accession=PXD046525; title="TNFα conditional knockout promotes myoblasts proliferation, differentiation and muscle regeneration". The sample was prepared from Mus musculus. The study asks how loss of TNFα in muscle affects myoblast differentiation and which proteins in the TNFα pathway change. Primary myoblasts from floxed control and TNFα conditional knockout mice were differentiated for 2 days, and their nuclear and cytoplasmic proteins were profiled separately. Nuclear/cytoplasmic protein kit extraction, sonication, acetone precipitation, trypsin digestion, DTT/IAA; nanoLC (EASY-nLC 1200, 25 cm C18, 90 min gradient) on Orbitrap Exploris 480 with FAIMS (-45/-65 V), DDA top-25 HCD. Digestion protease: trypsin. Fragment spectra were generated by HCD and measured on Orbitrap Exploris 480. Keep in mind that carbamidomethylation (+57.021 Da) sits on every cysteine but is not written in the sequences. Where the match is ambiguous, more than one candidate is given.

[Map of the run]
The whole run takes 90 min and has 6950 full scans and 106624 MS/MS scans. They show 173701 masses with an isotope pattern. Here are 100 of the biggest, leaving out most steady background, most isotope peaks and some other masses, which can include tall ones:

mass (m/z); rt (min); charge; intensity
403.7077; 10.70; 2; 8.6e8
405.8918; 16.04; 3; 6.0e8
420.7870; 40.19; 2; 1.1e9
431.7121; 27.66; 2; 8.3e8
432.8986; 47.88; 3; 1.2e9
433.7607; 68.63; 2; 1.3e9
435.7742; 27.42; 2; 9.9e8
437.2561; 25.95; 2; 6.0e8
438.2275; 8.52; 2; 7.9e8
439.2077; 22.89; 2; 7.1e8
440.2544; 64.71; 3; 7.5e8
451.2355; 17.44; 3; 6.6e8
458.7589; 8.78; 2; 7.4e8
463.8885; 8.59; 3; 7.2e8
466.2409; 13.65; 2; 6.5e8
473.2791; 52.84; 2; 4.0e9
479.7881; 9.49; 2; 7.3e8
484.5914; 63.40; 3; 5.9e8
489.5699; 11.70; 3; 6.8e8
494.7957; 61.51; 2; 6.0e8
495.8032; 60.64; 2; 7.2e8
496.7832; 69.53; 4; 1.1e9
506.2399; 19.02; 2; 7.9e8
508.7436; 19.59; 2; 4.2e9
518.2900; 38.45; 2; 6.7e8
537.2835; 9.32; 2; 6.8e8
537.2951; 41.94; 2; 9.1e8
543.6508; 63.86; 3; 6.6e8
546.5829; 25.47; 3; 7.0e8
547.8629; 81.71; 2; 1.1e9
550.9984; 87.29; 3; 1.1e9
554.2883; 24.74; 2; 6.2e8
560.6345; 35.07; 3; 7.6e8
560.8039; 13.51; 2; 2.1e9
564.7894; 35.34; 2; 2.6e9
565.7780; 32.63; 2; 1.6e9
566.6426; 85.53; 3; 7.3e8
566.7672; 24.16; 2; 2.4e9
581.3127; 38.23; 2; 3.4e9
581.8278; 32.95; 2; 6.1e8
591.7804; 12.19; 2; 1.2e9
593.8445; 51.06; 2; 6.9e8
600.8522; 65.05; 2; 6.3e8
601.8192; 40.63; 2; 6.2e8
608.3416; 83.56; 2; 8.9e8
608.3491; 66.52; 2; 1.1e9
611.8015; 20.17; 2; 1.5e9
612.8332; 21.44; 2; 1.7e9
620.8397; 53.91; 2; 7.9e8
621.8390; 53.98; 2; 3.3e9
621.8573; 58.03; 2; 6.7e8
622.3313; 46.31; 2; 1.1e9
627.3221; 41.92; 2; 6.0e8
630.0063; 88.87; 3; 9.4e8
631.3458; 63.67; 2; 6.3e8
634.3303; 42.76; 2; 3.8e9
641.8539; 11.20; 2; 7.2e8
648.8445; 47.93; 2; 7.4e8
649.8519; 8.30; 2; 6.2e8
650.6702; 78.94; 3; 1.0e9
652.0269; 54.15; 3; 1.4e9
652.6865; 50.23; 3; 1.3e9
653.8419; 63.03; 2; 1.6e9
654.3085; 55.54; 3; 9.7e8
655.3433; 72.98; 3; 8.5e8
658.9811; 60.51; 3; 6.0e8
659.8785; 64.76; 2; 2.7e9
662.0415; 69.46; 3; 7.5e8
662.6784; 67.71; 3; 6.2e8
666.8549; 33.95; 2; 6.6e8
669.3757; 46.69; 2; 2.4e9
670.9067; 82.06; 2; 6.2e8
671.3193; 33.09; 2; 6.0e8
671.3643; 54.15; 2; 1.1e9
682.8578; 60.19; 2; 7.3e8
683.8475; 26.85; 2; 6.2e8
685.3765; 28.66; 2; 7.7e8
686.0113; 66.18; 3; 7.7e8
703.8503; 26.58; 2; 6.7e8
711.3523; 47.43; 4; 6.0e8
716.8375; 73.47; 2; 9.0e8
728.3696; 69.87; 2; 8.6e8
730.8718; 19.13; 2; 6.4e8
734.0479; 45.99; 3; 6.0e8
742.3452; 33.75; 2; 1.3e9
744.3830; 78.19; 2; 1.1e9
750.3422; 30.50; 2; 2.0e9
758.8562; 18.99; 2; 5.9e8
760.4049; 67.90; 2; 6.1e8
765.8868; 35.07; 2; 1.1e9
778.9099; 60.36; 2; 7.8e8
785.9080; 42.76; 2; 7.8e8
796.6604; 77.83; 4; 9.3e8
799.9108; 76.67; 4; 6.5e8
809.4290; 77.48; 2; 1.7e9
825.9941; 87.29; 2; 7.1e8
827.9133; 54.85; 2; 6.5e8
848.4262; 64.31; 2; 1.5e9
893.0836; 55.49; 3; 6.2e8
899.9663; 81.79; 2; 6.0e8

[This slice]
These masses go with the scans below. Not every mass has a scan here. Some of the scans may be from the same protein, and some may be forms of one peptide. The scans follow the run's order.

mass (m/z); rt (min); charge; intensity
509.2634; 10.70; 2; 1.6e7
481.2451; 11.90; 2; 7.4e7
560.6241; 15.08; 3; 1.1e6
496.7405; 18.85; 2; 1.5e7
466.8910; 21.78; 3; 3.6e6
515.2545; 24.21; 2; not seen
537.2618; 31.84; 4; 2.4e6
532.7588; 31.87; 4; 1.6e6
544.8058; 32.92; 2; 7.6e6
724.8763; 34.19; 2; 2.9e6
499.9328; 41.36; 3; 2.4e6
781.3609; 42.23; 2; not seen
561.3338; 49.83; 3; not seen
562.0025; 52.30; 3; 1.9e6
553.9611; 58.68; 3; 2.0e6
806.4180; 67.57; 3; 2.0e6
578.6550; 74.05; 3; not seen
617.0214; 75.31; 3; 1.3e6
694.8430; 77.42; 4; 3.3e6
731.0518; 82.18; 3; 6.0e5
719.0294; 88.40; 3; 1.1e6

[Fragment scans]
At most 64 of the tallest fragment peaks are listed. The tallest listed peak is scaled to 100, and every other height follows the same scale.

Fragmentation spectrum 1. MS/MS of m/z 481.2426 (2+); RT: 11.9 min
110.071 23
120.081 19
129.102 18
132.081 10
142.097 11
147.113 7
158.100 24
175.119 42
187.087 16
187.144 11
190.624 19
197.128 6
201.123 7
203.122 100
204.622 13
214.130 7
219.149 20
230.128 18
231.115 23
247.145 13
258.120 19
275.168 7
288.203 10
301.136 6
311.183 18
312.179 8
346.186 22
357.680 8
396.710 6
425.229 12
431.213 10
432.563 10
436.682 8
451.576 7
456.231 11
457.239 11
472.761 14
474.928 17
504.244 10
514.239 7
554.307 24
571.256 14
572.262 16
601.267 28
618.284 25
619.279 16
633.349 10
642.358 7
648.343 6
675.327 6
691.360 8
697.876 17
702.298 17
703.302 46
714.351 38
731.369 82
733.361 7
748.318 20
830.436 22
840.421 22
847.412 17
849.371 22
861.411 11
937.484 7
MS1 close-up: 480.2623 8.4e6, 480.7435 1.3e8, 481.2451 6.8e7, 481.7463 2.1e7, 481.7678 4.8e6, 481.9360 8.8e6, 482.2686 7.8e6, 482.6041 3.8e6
Assigned peaks:
147.113: y1 +K
275.168: y2 +Q
504.244: y4 +ND
618.284: y5 +N
731.369: y6 +L
830.436: y7 +V
231.115: b2 +MV
129.102: y1-18
301.136: y5-17^2
203.122: a2
Top candidate: MVLNNDQK
Estimated confidence: 99%

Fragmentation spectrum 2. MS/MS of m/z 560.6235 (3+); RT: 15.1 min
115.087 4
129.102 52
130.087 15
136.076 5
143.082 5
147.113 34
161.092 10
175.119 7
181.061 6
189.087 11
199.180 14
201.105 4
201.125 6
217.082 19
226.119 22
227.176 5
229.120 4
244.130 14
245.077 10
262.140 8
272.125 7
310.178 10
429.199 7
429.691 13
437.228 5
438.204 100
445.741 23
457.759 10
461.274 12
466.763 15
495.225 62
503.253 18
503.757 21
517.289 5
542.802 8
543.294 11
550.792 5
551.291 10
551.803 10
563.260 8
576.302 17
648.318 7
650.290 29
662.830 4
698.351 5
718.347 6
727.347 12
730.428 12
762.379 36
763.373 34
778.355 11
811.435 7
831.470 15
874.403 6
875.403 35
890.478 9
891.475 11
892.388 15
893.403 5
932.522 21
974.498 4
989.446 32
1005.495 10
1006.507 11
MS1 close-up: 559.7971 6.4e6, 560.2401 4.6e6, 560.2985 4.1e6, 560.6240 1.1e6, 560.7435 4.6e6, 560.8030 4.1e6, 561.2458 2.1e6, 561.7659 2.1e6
Assigned peaks:
147.113: y1 +K
662.830: y13^2
727.347: y14^2 +E
227.176: b2 +II
129.102: y1-18
130.087: y1-17
201.125: y2-17
718.347: y14-18^2
199.180: a2
Top candidate: IIEIAACHSAHTSAAK
Estimated confidence: 60%
Probably mixed in: STTTGHLIYK/2 at m/z 560.80, with b2 189.087, y2 310.178, b7 698.351, y6 730.428, b8 811.435, y7 831.470, y8 932.522, b9 974.498

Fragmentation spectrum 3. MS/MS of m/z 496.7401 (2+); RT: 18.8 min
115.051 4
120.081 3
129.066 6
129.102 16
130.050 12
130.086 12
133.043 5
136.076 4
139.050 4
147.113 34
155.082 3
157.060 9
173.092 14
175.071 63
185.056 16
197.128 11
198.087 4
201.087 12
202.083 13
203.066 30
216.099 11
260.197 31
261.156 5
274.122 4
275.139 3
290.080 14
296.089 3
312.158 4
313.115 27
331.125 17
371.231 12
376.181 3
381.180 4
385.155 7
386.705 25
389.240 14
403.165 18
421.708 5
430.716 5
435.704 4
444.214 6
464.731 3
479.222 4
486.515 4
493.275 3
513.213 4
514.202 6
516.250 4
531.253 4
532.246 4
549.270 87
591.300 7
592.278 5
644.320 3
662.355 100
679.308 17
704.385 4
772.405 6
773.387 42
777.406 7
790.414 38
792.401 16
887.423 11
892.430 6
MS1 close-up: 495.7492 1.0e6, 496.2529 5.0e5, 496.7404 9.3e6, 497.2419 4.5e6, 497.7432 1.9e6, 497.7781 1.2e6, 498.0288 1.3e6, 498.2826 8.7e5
Assigned peaks:
147.113: y1 +K
260.197: y2 +L
389.240: y3 +E
549.270: y4 +C
275.139: y4^2
662.355: y5 +I
790.414: y6 +Q
203.066: b2 +DS
331.125: b3 +Q
444.214: b4 +I
129.102: y1-18
130.086: y1-17
371.231: y3-18
532.246: y4-17
772.405: y6-18
773.387: y6-17
386.705: y6-18^2
430.716: y7-17^2
185.056: b2-18
313.115: b3-18
175.071: a2
198.087: SQ-18 internal
216.099: SQ internal
274.122: IC internal
290.080: CE internal
385.155: ICE-18 internal
403.165: ICE internal
516.250: ICEL internal
133.043: imm. C(cam)
Top candidate: DSQICELK
Estimated confidence: 99%

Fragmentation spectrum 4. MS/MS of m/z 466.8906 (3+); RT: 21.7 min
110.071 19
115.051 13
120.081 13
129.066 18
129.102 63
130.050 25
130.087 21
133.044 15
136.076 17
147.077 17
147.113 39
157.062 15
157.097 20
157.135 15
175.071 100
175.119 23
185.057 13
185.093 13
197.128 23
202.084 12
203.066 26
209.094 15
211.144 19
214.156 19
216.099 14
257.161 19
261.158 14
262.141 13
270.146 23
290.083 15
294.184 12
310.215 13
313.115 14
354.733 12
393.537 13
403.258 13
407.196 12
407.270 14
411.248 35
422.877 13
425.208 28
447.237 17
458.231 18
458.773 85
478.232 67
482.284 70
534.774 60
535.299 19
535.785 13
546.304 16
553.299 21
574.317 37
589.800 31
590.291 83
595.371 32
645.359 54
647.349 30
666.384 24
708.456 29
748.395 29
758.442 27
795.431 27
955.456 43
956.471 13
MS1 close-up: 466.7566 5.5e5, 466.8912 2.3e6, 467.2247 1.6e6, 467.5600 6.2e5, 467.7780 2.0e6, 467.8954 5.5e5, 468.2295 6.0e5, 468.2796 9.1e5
Compared with scan 3, the neutral mass is about 406.18 Da heavier. The peaks in common include that scan's b2 and y1. Shifted by that mass, divided by the ion's charge: that scan's y2 to 666.384 (y5 here), y3 to 795.431 (y6 here), y4 to 955.456 (y7 here), y4^2 to 478.232 (y7^2 here).
Assigned peaks:
147.113: y1 +K
262.141: y2 +D
425.208: y3 +Y
553.299: y4 +K
666.384: y5 +L
795.431: y6 +E
955.456: y7 +C
478.232: y7^2
534.774: y8^2 +I
203.066: b2 +DS
129.102: y1-18
130.087: y1-17
407.196: y3-18
589.800: y9-18^2
590.291: y9-17^2
185.057: b2-18
313.115: b3-18
175.071: a2
133.044: imm. C(cam)
136.076: imm. Y
Top candidate: DSQICELKYDK
Estimated confidence: 99%
Probably mixed in: EPLLAHVR/2 at m/z 467.78, with y1 175.119, y3 411.248, y4 482.284, y5 595.371, y6 708.456

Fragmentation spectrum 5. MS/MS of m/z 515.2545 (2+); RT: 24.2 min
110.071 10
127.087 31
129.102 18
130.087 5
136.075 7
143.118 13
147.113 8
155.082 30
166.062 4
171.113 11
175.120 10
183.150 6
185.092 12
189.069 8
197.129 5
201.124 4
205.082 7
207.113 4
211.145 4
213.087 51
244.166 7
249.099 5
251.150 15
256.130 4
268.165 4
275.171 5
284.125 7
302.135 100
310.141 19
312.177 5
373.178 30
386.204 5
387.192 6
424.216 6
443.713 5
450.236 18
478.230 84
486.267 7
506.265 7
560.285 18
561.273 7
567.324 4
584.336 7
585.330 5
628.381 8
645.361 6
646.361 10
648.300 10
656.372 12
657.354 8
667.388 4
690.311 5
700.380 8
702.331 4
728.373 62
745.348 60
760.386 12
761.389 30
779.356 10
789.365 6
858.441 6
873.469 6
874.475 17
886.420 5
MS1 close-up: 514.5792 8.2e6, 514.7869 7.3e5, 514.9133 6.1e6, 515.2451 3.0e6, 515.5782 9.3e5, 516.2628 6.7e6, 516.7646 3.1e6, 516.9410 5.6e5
Assigned peaks:
205.082: y2 +DA
302.135: y3 +P
779.356: y8
251.150: b2 +LH
560.285: b5 +PPD
728.373: b7 +PA
284.125: y3-18
700.380: a7
310.141: PPD internal
478.230: PPDPA internal
110.071: imm. H
Top candidate: LHPPDPAPDA
Estimated confidence: 99%
Probably mixed in: GPLDLQEQK/2 at m/z 514.28, with y1 147.113, b2 155.082, b3 268.165, y2 275.171, y5 645.361, y6 760.386, y7 873.469

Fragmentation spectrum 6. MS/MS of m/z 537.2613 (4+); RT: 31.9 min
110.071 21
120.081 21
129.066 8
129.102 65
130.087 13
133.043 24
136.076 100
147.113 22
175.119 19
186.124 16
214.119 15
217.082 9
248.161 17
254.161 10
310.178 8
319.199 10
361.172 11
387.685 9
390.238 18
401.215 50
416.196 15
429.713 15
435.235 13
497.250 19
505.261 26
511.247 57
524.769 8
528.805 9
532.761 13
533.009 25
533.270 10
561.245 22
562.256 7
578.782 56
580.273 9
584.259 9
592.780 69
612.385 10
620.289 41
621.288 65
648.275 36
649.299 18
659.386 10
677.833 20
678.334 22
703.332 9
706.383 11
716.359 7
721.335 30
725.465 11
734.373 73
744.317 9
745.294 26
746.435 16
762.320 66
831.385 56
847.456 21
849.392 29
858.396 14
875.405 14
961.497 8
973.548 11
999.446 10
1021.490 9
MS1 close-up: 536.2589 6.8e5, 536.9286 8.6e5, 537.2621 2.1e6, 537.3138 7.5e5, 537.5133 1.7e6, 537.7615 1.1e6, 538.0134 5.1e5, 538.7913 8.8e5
Assigned peaks:
147.113: y1 +K
248.161: y2 +T
319.199: y3 +A
390.238: y4 +A
505.261: y5 +D
620.289: y6 +D
721.335: y7 +T
361.172: y7^2
849.392: y9 +GA
186.124: b2 +GK
429.713: b7^2
1021.490: b8 +Y
511.247: b8^2
592.780: b9^2 +Y
677.833: b11^2 +IG
129.102: y1-18
130.087: y1-17
703.332: y7-18
387.685: y8-18^2
831.385: y9-18
416.196: y9-18^2
532.761: p-18^4
533.009: p-17^4
129.066: GA internal
217.082: TD internal
133.043: imm. C(cam)
136.076: imm. Y
678.334: b11^2 13C
Top candidate: GKENRLCYYIGATDDAATK
Estimated confidence: 99%
Probably mixed in: KESEFLLNSCPER/3 at m/z 536.93, with y1 175.119, y3 401.215, y4 561.245, b5 621.288, y5 648.275, b6 734.373, y6 762.320, b7 847.456, y7 875.405, b8 961.497

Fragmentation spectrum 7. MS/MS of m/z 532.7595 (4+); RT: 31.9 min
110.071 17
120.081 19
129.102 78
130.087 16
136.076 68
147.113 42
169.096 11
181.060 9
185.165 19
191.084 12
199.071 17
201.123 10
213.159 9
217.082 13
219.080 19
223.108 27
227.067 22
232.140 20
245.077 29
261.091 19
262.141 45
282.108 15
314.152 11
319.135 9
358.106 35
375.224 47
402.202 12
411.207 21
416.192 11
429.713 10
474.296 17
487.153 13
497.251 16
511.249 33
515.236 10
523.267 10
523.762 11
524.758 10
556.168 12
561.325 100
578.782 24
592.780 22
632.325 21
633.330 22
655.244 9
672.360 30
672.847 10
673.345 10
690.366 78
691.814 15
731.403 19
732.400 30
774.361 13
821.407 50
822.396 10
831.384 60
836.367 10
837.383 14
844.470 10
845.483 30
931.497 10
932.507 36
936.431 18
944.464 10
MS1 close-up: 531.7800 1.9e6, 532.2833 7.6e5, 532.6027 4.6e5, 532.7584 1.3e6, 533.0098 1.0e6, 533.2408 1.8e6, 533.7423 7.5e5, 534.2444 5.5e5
Assigned peaks:
147.113: y1 +K
774.361: y8
831.384: y9 +G
416.192: y9^2
944.464: y10 +I
429.713: b7^2
511.249: b8^2 +Y
592.780: b9^2 +Y
129.102: y1-18
130.087: y1-17
169.096: b2-17
136.076: imm. Y
Top candidate: GKENRLCYYIGATDDAAT(-h2o)K
Estimated confidence: 15%
Other possibilities: GKENRLCYYIGAT(-h2o)DDAATK (10%); GKENRLCYYIGATD(-h2o)DAATK (5%); GKENRLCYYIGATDD(-h2o)AATK (5%)

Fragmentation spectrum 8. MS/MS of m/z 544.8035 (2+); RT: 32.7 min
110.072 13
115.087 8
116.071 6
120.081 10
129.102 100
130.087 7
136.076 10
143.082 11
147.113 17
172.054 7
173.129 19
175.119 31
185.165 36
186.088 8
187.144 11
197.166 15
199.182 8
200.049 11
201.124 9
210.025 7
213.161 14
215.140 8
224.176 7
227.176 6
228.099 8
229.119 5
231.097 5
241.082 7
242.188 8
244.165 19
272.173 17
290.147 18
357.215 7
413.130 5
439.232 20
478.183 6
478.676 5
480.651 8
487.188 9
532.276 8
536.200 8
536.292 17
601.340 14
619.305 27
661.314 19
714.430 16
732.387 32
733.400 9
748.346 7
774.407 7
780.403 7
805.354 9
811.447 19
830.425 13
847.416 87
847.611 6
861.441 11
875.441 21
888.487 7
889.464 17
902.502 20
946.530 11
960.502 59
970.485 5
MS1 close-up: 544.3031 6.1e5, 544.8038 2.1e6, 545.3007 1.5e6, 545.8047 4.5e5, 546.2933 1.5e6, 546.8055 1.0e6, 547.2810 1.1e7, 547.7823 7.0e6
Assigned peaks:
175.119: y1 +R
290.147: y2 +D
532.276: y4 +LE
619.305: y5 +S
732.387: y6 +L
847.416: y7 +D
960.502: y8 +L
242.188: b2 +KL
357.215: b3 +D
224.176: b2-18
536.292: p-17^2
Top candidate: KLDLSLEDR
Estimated confidence: 99%

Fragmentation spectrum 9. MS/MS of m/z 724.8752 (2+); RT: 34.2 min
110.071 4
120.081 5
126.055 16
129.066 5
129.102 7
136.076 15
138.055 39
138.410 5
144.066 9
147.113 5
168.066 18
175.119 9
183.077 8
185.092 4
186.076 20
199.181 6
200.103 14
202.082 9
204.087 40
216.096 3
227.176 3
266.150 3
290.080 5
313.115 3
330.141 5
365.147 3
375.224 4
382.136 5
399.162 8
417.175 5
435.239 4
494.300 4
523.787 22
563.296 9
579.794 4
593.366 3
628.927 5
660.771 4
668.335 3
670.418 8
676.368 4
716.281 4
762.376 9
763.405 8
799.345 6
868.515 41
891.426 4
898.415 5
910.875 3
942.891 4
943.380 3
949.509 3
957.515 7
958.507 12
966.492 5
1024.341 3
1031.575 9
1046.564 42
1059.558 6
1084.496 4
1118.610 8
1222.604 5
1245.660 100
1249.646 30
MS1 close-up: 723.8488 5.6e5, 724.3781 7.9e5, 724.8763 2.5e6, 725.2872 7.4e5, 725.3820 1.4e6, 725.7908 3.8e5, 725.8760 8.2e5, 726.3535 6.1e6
Assigned peaks:
147.113: y1 +K
375.224: y3 +VE
670.418: y6 +PVV
868.515: y8 +PT
1031.575: y9 +Y
1118.610: y10 +S
202.082: b2 +SN
330.141: b3 +Q
417.175: b4 +S
129.102: y1-18
313.115: b3-17
399.162: b4-18
136.076: imm. Y
Top candidate: SNQSYPTPVVVEK at M+1
Estimated confidence: 99%

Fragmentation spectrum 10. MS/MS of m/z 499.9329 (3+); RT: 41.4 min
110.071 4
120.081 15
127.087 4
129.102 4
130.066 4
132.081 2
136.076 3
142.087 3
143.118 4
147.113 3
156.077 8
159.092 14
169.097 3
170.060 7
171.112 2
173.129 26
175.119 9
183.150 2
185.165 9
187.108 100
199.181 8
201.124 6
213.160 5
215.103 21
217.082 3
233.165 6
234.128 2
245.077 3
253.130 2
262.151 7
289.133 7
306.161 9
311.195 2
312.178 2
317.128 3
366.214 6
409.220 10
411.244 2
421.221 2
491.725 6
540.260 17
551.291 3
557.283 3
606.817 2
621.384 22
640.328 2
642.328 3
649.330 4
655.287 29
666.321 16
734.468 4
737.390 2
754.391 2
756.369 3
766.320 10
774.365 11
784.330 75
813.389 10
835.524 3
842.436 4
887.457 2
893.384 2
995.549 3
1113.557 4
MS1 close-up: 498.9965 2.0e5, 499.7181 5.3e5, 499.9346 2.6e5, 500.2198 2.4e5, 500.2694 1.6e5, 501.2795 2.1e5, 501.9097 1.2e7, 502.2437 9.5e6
Assigned peaks:
175.119: y1 +R
312.178: y2 +H
411.244: y3 +V
621.384: y5 +PL
311.195: y5^2
734.468: y6 +L
835.524: y7 +T
995.549: y8 +C
201.124: b2 +SL
640.328: y12-18^2
173.129: a2
110.071: imm. H
Top candidate: SLGSGTCTLPLVHR
Estimated confidence: 99%

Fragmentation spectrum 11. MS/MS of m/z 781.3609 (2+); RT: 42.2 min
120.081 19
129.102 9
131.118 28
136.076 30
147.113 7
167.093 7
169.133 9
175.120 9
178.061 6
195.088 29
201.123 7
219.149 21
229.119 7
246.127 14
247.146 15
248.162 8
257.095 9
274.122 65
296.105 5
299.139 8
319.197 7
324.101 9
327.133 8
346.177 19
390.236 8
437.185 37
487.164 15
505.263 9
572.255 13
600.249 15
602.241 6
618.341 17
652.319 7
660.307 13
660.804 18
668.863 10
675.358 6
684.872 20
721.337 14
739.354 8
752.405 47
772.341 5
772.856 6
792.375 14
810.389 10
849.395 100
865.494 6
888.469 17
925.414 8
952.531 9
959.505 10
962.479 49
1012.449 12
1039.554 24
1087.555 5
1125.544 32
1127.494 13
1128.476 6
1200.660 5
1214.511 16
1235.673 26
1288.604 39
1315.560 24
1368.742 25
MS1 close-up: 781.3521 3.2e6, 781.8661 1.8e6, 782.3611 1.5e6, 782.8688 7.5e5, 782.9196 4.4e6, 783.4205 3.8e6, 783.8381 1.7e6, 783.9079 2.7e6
Against scan 6, this peptide measures about 584.31 Da lighter. Shared peaks include scan 6's y1, y2, y3, y4, y5, y7 and y9. Moved by the same mass: that scan's b8 to 437.185 (b3 here).
Assigned peaks:
147.113: y1 +K
248.162: y2 +T
319.197: y3 +A
390.236: y4 +A
505.263: y5 +D
721.337: y7 +TD
792.375: y8 +A
849.395: y9 +G
962.479: y10 +I
1125.544: y11 +Y
1288.604: y12 +Y
274.122: b2 +LC
437.185: b3 +Y
600.249: b4 +Y
129.102: y1-18
246.127: a2
572.255: a4
772.856: p-17^2
296.105: CY-28 internal
299.139: YY-28 internal
324.101: CY internal
327.133: YY internal
487.164: CYY internal
136.076: imm. Y
Top candidate: LCYYIGATDDAATK
Estimated confidence: 90%

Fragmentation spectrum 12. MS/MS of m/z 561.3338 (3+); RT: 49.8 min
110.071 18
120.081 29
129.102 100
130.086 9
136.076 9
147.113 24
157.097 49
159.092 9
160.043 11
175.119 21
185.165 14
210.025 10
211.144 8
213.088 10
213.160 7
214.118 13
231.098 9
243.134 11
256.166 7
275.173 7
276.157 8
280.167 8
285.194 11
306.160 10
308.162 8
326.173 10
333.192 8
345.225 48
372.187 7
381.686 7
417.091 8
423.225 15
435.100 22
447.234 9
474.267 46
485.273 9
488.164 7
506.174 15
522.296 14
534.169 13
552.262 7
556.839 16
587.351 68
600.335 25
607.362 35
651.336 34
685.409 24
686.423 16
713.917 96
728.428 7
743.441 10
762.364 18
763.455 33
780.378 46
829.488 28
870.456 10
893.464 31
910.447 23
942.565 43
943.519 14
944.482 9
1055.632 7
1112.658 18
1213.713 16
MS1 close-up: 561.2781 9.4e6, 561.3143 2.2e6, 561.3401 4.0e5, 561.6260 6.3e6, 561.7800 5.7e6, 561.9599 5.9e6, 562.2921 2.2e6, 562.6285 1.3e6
Assigned peaks:
147.113: y1 +K
275.173: y3 +GA
600.335: y6 +PVE
728.428: y7 +K
829.488: y8 +T
942.565: y9 +I
1055.632: y10 +I
1112.658: y11 +G
556.839: y11^2
1213.713: y12 +T
607.362: y12^2
685.409: y14^2 +GV
713.917: y15^2 +G
763.455: y16^2 +V
157.097: b2 +GV
256.166: b3 +V
130.086: y1-17
485.273: y5-18
129.102: a2
214.118: VGG internal
308.162: PVE-18 internal
326.173: PVE internal
Top candidate: GVVGGVTGIITKPVEGAK
Estimated confidence: 99%
Probably mixed in: ETLEEVFEK/2 at m/z 562.28, with b2 231.098, y2 276.157, y3 423.225, y4 522.296, y5 651.336, y6 780.378, y7 893.464

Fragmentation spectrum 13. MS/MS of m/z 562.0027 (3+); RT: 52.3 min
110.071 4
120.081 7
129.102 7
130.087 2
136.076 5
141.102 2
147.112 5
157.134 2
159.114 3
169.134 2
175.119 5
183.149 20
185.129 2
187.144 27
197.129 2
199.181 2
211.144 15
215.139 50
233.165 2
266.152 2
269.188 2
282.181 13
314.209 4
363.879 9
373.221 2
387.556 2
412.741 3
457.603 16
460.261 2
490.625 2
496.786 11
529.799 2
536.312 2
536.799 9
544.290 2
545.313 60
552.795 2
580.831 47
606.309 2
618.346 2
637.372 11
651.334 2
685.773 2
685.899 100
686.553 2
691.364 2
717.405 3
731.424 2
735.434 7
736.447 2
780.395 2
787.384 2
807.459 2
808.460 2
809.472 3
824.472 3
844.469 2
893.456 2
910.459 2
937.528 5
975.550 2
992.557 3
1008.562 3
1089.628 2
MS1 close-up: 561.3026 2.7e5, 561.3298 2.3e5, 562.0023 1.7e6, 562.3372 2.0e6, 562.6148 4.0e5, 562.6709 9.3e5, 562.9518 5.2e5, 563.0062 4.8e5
Assigned peaks:
175.119: y1 +R
373.221: y3 +PT
824.472: y7
412.741: y7^2
992.557: y9 +PA
496.786: y9^2
545.313: y10^2 +P
580.831: y11^2 +A
637.372: y12^2 +I
685.899: y13^2 +P
457.603: y13^3
735.434: y14^2 +V
490.625: y14^3
215.139: b2 +TL
314.209: b3 +V
536.312: y10-18^2
536.799: y10-17^2
197.129: b2-18
187.144: a2
157.134: IA-28 internal
183.149: PI-28 internal
185.129: IA internal
211.144: PI internal
266.152: APP internal
282.181: PIA internal
Top candidate: TLVPIAPPAPPTRPTR
Estimated confidence: 99%

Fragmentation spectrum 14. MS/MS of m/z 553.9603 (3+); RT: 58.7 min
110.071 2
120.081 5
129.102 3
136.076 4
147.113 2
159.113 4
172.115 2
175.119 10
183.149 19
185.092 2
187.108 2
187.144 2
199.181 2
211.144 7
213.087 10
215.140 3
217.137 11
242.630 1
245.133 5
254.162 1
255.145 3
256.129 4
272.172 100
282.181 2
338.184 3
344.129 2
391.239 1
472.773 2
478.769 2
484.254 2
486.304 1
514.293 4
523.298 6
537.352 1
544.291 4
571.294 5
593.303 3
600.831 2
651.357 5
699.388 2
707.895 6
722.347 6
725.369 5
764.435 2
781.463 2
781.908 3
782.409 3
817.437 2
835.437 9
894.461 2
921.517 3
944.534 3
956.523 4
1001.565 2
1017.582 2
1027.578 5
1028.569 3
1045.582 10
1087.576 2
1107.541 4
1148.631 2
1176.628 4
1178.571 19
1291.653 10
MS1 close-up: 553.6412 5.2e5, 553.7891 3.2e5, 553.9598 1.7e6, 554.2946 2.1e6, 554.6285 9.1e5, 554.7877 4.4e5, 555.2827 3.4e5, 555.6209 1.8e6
Assigned peaks:
175.119: y1 +R
272.172: y2 +P
484.254: y4 +PD
242.630: y4^2
725.369: y12^2
781.908: y13^2 +L
211.144: b2 +PL
282.181: b3 +A
537.352: b5 +VR
391.239: b7^2 +PF
944.534: b8 +Y
472.773: b8^2
1045.582: b9 +T
523.298: b9^2
1176.628: b10 +M
254.162: y2-18
255.145: y2-17
1027.578: b9-18
514.293: b9-18^2
183.149: a2
1017.582: a9
1148.631: a10
185.092: PD-28 internal
213.087: PD internal
344.129: MPD internal
120.081: imm. F
136.076: imm. Y
782.409: y13^2 13C
Top candidate: PLAVRPFYTMPDPR
Estimated confidence: 99%

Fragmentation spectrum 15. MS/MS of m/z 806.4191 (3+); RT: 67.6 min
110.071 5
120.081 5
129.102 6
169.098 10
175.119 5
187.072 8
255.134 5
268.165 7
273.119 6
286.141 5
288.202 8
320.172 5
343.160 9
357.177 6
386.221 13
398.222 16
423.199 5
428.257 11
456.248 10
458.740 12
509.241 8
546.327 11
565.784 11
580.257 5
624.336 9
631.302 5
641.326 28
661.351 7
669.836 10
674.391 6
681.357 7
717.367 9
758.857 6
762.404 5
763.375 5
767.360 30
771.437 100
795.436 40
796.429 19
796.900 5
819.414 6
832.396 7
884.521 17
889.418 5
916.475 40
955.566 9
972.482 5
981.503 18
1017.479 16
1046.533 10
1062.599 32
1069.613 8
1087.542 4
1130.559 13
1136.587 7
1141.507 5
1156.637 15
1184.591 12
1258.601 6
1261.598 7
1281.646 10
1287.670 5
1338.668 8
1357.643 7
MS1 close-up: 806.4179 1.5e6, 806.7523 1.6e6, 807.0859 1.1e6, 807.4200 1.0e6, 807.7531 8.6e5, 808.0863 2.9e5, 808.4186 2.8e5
Assigned peaks:
175.119: y1 +R
288.202: y2 +L
674.391: y6
771.437: y7 +P
386.221: y7^2
884.521: y8 +L
955.566: y9 +A
1069.613: y10 +N
1156.637: y11 +S
1287.670: y12 +M
320.172: b2 +RY
717.367: b7
832.396: b8 +N(deam)
889.418: b9 +G
1017.479: b10 +Q
509.241: b10^2
1130.559: b11 +L
565.784: b11^2
1261.598: b12 +M
631.302: b12^2
767.360: b15^2 +SNA
169.098: PA internal
187.072: AN(deam) internal
273.119: SNA internal
Top candidate: RYPATGAN(deam)GQLMSNALPSGLELR
Estimated confidence: 98%

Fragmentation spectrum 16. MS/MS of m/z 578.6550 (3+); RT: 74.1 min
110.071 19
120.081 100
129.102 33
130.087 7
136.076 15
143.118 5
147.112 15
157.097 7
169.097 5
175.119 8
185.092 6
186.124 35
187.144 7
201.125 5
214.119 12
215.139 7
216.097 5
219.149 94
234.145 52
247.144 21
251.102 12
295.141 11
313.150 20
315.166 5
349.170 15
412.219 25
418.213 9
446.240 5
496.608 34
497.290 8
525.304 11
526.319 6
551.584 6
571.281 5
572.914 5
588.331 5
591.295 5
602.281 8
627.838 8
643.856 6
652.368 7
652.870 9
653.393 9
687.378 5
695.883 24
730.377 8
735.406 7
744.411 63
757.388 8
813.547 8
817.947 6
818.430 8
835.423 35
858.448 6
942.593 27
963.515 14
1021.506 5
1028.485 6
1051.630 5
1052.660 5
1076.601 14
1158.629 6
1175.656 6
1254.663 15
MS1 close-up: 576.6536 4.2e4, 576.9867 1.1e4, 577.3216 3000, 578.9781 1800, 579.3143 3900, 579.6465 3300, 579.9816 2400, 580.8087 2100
Assigned peaks:
147.112: y1 +K
234.145: y2 +S
349.170: y3 +N(deam)
591.295: y5 +LE
835.423: y7 +PF
418.213: y7^2
963.515: y8 +K
1076.601: y9 +L
1175.656: y10 +V
588.331: y10^2
652.368: y11^2 +Q
695.883: y12^2 +S
744.411: y13^2 +P
496.608: y13^3
817.947: y14^2 +F
247.144: b2 +VF
129.102: y1-18
130.087: y1-17
1158.629: y10-17
643.856: y11-17^2
687.378: y12-17^2
735.406: y13-18^2
219.149: a2
157.097: PS-28 internal
185.092: PS internal
216.097: SQ internal
295.141: PSQ-18 internal
313.150: PSQ internal
315.166: SQV internal
412.219: PSQV internal
525.304: PSQVL internal
602.281: PFLEN(deam) internal
120.081: imm. F
652.870: y11^2 13C
Top candidate: VFPSQVLKPFLEN(deam)SK
Estimated confidence: 99%

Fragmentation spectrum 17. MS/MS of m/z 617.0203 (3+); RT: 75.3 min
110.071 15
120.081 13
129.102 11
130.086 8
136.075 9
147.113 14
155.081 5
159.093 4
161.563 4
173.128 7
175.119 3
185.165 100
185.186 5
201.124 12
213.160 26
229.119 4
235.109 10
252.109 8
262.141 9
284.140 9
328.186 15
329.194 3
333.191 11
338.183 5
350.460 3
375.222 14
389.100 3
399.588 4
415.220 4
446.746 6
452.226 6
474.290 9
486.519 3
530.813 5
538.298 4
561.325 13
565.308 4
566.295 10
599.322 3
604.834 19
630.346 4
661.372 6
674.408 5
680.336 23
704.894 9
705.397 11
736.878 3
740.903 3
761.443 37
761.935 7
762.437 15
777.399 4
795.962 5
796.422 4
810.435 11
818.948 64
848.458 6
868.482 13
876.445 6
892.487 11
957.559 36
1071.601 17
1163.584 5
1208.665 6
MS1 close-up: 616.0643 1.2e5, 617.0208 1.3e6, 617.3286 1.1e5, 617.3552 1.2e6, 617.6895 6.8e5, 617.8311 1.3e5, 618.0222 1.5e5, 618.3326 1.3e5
Assigned peaks:
147.113: y1 +K
262.141: y2 +D
375.222: y3 +L
474.290: y4 +V
561.325: y5 +S
674.408: y6 +I
761.443: y7 +S
957.559: y9 +PV
1071.601: y10 +N
1208.665: y11 +H
604.834: y11^2
661.372: y12^2 +L
704.894: y13^2 +S
818.948: y15^2 +DI
868.482: y16^2 +V
213.160: b2 +LV
328.186: b3 +D
892.487: b8
446.746: b8^2
129.102: y1-18
130.086: y1-17
329.194: y6-17^2
810.435: y15-17^2
185.165: a2
173.128: IS-28 internal
201.124: IS internal
229.119: DI internal
252.109: HN internal
338.183: SLH internal
415.220: VDIS internal
452.226: SLHN internal
110.071: imm. H
705.397: y13^2 13C
Top candidate: LVDISLHNPVSISVLDK
Estimated confidence: 99%

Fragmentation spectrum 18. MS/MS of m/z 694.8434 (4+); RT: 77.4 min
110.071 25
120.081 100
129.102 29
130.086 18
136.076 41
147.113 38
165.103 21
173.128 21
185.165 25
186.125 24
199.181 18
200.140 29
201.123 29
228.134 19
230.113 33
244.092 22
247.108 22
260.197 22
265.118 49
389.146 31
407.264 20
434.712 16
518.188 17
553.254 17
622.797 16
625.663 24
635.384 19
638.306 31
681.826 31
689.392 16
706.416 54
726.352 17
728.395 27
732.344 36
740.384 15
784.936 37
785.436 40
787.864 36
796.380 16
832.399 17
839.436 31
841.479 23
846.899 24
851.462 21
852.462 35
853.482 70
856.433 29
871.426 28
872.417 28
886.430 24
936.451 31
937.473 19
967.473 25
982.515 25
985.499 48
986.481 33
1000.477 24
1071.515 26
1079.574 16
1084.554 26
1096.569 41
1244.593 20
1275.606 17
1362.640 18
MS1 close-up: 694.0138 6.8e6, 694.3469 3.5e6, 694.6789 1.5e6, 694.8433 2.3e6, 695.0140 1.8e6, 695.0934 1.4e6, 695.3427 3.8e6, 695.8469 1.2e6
Assigned peaks:
147.113: y1 +K
260.197: y2 +L
740.384: y6
871.426: y7 +M
1000.477: y8 +E
1071.515: y9 +A
1275.606: y11 +GF
638.306: y11^2
1362.640: y12 +S
681.826: y12^2
732.344: y13^2 +T
796.380: y14^2 +Q
846.899: y15^2 +T
886.430: b7
985.499: b8 +V
1084.554: b9 +V
129.102: y1-18
130.086: y1-17
787.864: y14-17^2
434.712: b7-18^2
967.473: b8-18
110.071: imm. H
120.081: imm. F
Top candidate: FCINHLTVVTQTSGFAEMDHDLLK
Estimated confidence: 99%

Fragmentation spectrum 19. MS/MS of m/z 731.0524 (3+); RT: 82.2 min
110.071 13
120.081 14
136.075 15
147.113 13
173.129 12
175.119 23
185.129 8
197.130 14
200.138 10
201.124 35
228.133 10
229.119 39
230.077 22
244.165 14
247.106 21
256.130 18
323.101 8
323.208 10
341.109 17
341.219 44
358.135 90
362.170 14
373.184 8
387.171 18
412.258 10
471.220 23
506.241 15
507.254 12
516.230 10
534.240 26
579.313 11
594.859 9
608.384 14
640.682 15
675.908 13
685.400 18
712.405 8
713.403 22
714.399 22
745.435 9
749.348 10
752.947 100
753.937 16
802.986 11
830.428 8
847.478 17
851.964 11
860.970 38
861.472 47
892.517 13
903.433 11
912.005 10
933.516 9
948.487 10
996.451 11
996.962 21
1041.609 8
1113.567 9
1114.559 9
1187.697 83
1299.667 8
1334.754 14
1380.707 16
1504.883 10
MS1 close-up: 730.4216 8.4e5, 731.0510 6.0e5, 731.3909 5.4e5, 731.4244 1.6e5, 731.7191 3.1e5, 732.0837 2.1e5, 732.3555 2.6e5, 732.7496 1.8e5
Assigned peaks:
147.113: y1 +K
244.165: y2 +P
341.219: y3 +P
412.258: y4 +A
608.384: y6 +PV
745.435: y7 +H
892.517: y8 +F
1187.697: y11 +PVV
1334.754: y12 +F
860.970: y16^2
230.077: b2 +DN
358.135: b3 +Q
471.220: b4 +L
323.208: y3-18
851.964: y16-18^2
341.109: b3-17
256.130: PGT internal
387.171: PGTM internal
534.240: PGTMF internal
110.071: imm. H
120.081: imm. F
861.472: y16^2 13C
Top candidate: DNQLPGTMFPVVFHPVAPPK
Estimated confidence: 99%

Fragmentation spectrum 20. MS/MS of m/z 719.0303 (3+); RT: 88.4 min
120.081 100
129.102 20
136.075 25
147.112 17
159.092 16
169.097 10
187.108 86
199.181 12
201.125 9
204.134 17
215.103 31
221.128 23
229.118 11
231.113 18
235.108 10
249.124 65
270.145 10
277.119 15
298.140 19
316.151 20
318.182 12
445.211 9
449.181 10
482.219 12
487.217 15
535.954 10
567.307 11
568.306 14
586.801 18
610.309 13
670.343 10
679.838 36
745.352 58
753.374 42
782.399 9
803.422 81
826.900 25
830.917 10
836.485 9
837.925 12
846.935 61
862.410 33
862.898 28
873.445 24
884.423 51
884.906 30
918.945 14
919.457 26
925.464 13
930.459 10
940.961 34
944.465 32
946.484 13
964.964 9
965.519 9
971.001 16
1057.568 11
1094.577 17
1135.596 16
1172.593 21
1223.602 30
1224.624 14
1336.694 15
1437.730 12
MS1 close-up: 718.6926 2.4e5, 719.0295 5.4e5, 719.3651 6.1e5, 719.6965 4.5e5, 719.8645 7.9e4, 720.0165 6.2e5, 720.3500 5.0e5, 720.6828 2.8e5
Assigned peaks:
482.219: y3 +FCR
610.309: y4 +K
836.485: y6 +LI
965.519: y7 +E
1094.577: y8 +E
1223.602: y9 +E
1336.694: y10 +I
1437.730: y11 +T
803.422: y13^2 +PA
846.935: y14^2 +S
971.001: y16^2 +TF
215.103: b2 +DV
316.151: b3 +T
837.925: y14-18^2
298.140: b3-18
445.211: b4-18
187.108: a2
270.145: PAT internal
120.081: imm. F
Top candidate: DVTFSPATIEEELIKFCR
Estimated confidence: 99%
Probably mixed in: EFLDFFWDIAKPDQETR/3 at m/z 719.68, with b2 277.119, y6 745.352, y7 873.445, y9 1057.568, y10 1172.593

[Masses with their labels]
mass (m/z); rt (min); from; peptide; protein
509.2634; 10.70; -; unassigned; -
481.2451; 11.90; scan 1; MVLNNDQK; Thbs4
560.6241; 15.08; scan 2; IIEIAACHSAHTSAAK (uncertain); Rcbtb2, if the peptide is right
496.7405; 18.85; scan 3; DSQICELK; Manf (or a close relative)
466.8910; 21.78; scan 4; DSQICELKYDK; Manf
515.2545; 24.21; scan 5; LHPPDPAPDA; Mrpl10
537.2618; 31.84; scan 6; GKENRLCYYIGATDDAATK; Manf
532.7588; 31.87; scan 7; GKENRLCYYIGATDDAAT(-h2o)K (only a guess); Manf, if the peptide is right
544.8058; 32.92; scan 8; KLDLSLEDR; Xrcc1
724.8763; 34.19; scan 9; SNQSYPTPVVVEK at M+1; Rcbtb2
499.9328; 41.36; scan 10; SLGSGTCTLPLVHR; Ltbp2
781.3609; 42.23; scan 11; LCYYIGATDDAATK; Manf
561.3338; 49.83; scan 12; GVVGGVTGIITKPVEGAK; Vps13c
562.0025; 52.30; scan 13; TLVPIAPPAPPTRPTR; Thbs4
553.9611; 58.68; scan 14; PLAVRPFYTMPDPR; Dars1
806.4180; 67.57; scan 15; RYPATGAN(deam)GQLMSNALPSGLELR; Ltbp2
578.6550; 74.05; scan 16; VFPSQVLKPFLEN(deam)SK; Mrpl10
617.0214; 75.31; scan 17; LVDISLHNPVSISVLDK; Ddx31
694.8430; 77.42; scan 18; FCINHLTVVTQTSGFAEMDHDLLK; Rcbtb2
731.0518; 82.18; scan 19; DNQLPGTMFPVVFHPVAPPK; Vps13c
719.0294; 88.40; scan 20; DVTFSPATIEEELIKFCR; Manf

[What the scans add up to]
- Scans 1 and 13: 2 peptides of Thrombospondin-4 (Thbs4, Q9Z1T2). These scans cover residues 275-290 and 550-557 of its 963 residues.
- Scans 3, 4, 6, 11 and 20: 5 peptides of Mesencephalic astrocyte-derived neurotrophic factor (Manf, Q9CXI5). These scans cover residues 45-62, 66-84 and 110-120 of its 179 residues. 1 of the peptides could also come from a close relative. Scan 7 may belong here too.
- Scans 5 and 16: 2 peptides of Large ribosomal subunit protein uL10m (Mrpl10, Q3TBW2). These scans cover residues 125-139 and 253-262 of its 262 residues.
- Scans 9 and 18: 2 peptides of RCC1 and BTB domain-containing protein 2 (Rcbtb2, Q99LJ7). These scans cover residues 295-307 and 514-537 of its 551 residues. Scan 2 may belong here too.
- Scans 10 and 15: 2 peptides of Latent-transforming growth factor beta-binding protein 2 (Ltbp2, O08999). These scans cover residues 287-309 and 664-677 of its 1813 residues.
- Scans 12 and 19: 2 peptides of Intermembrane lipid transfer protein VPS13C (Vps13c, Q8BX70). These scans cover residues 3205-3224 and 3522-3539 of its 3748 residues.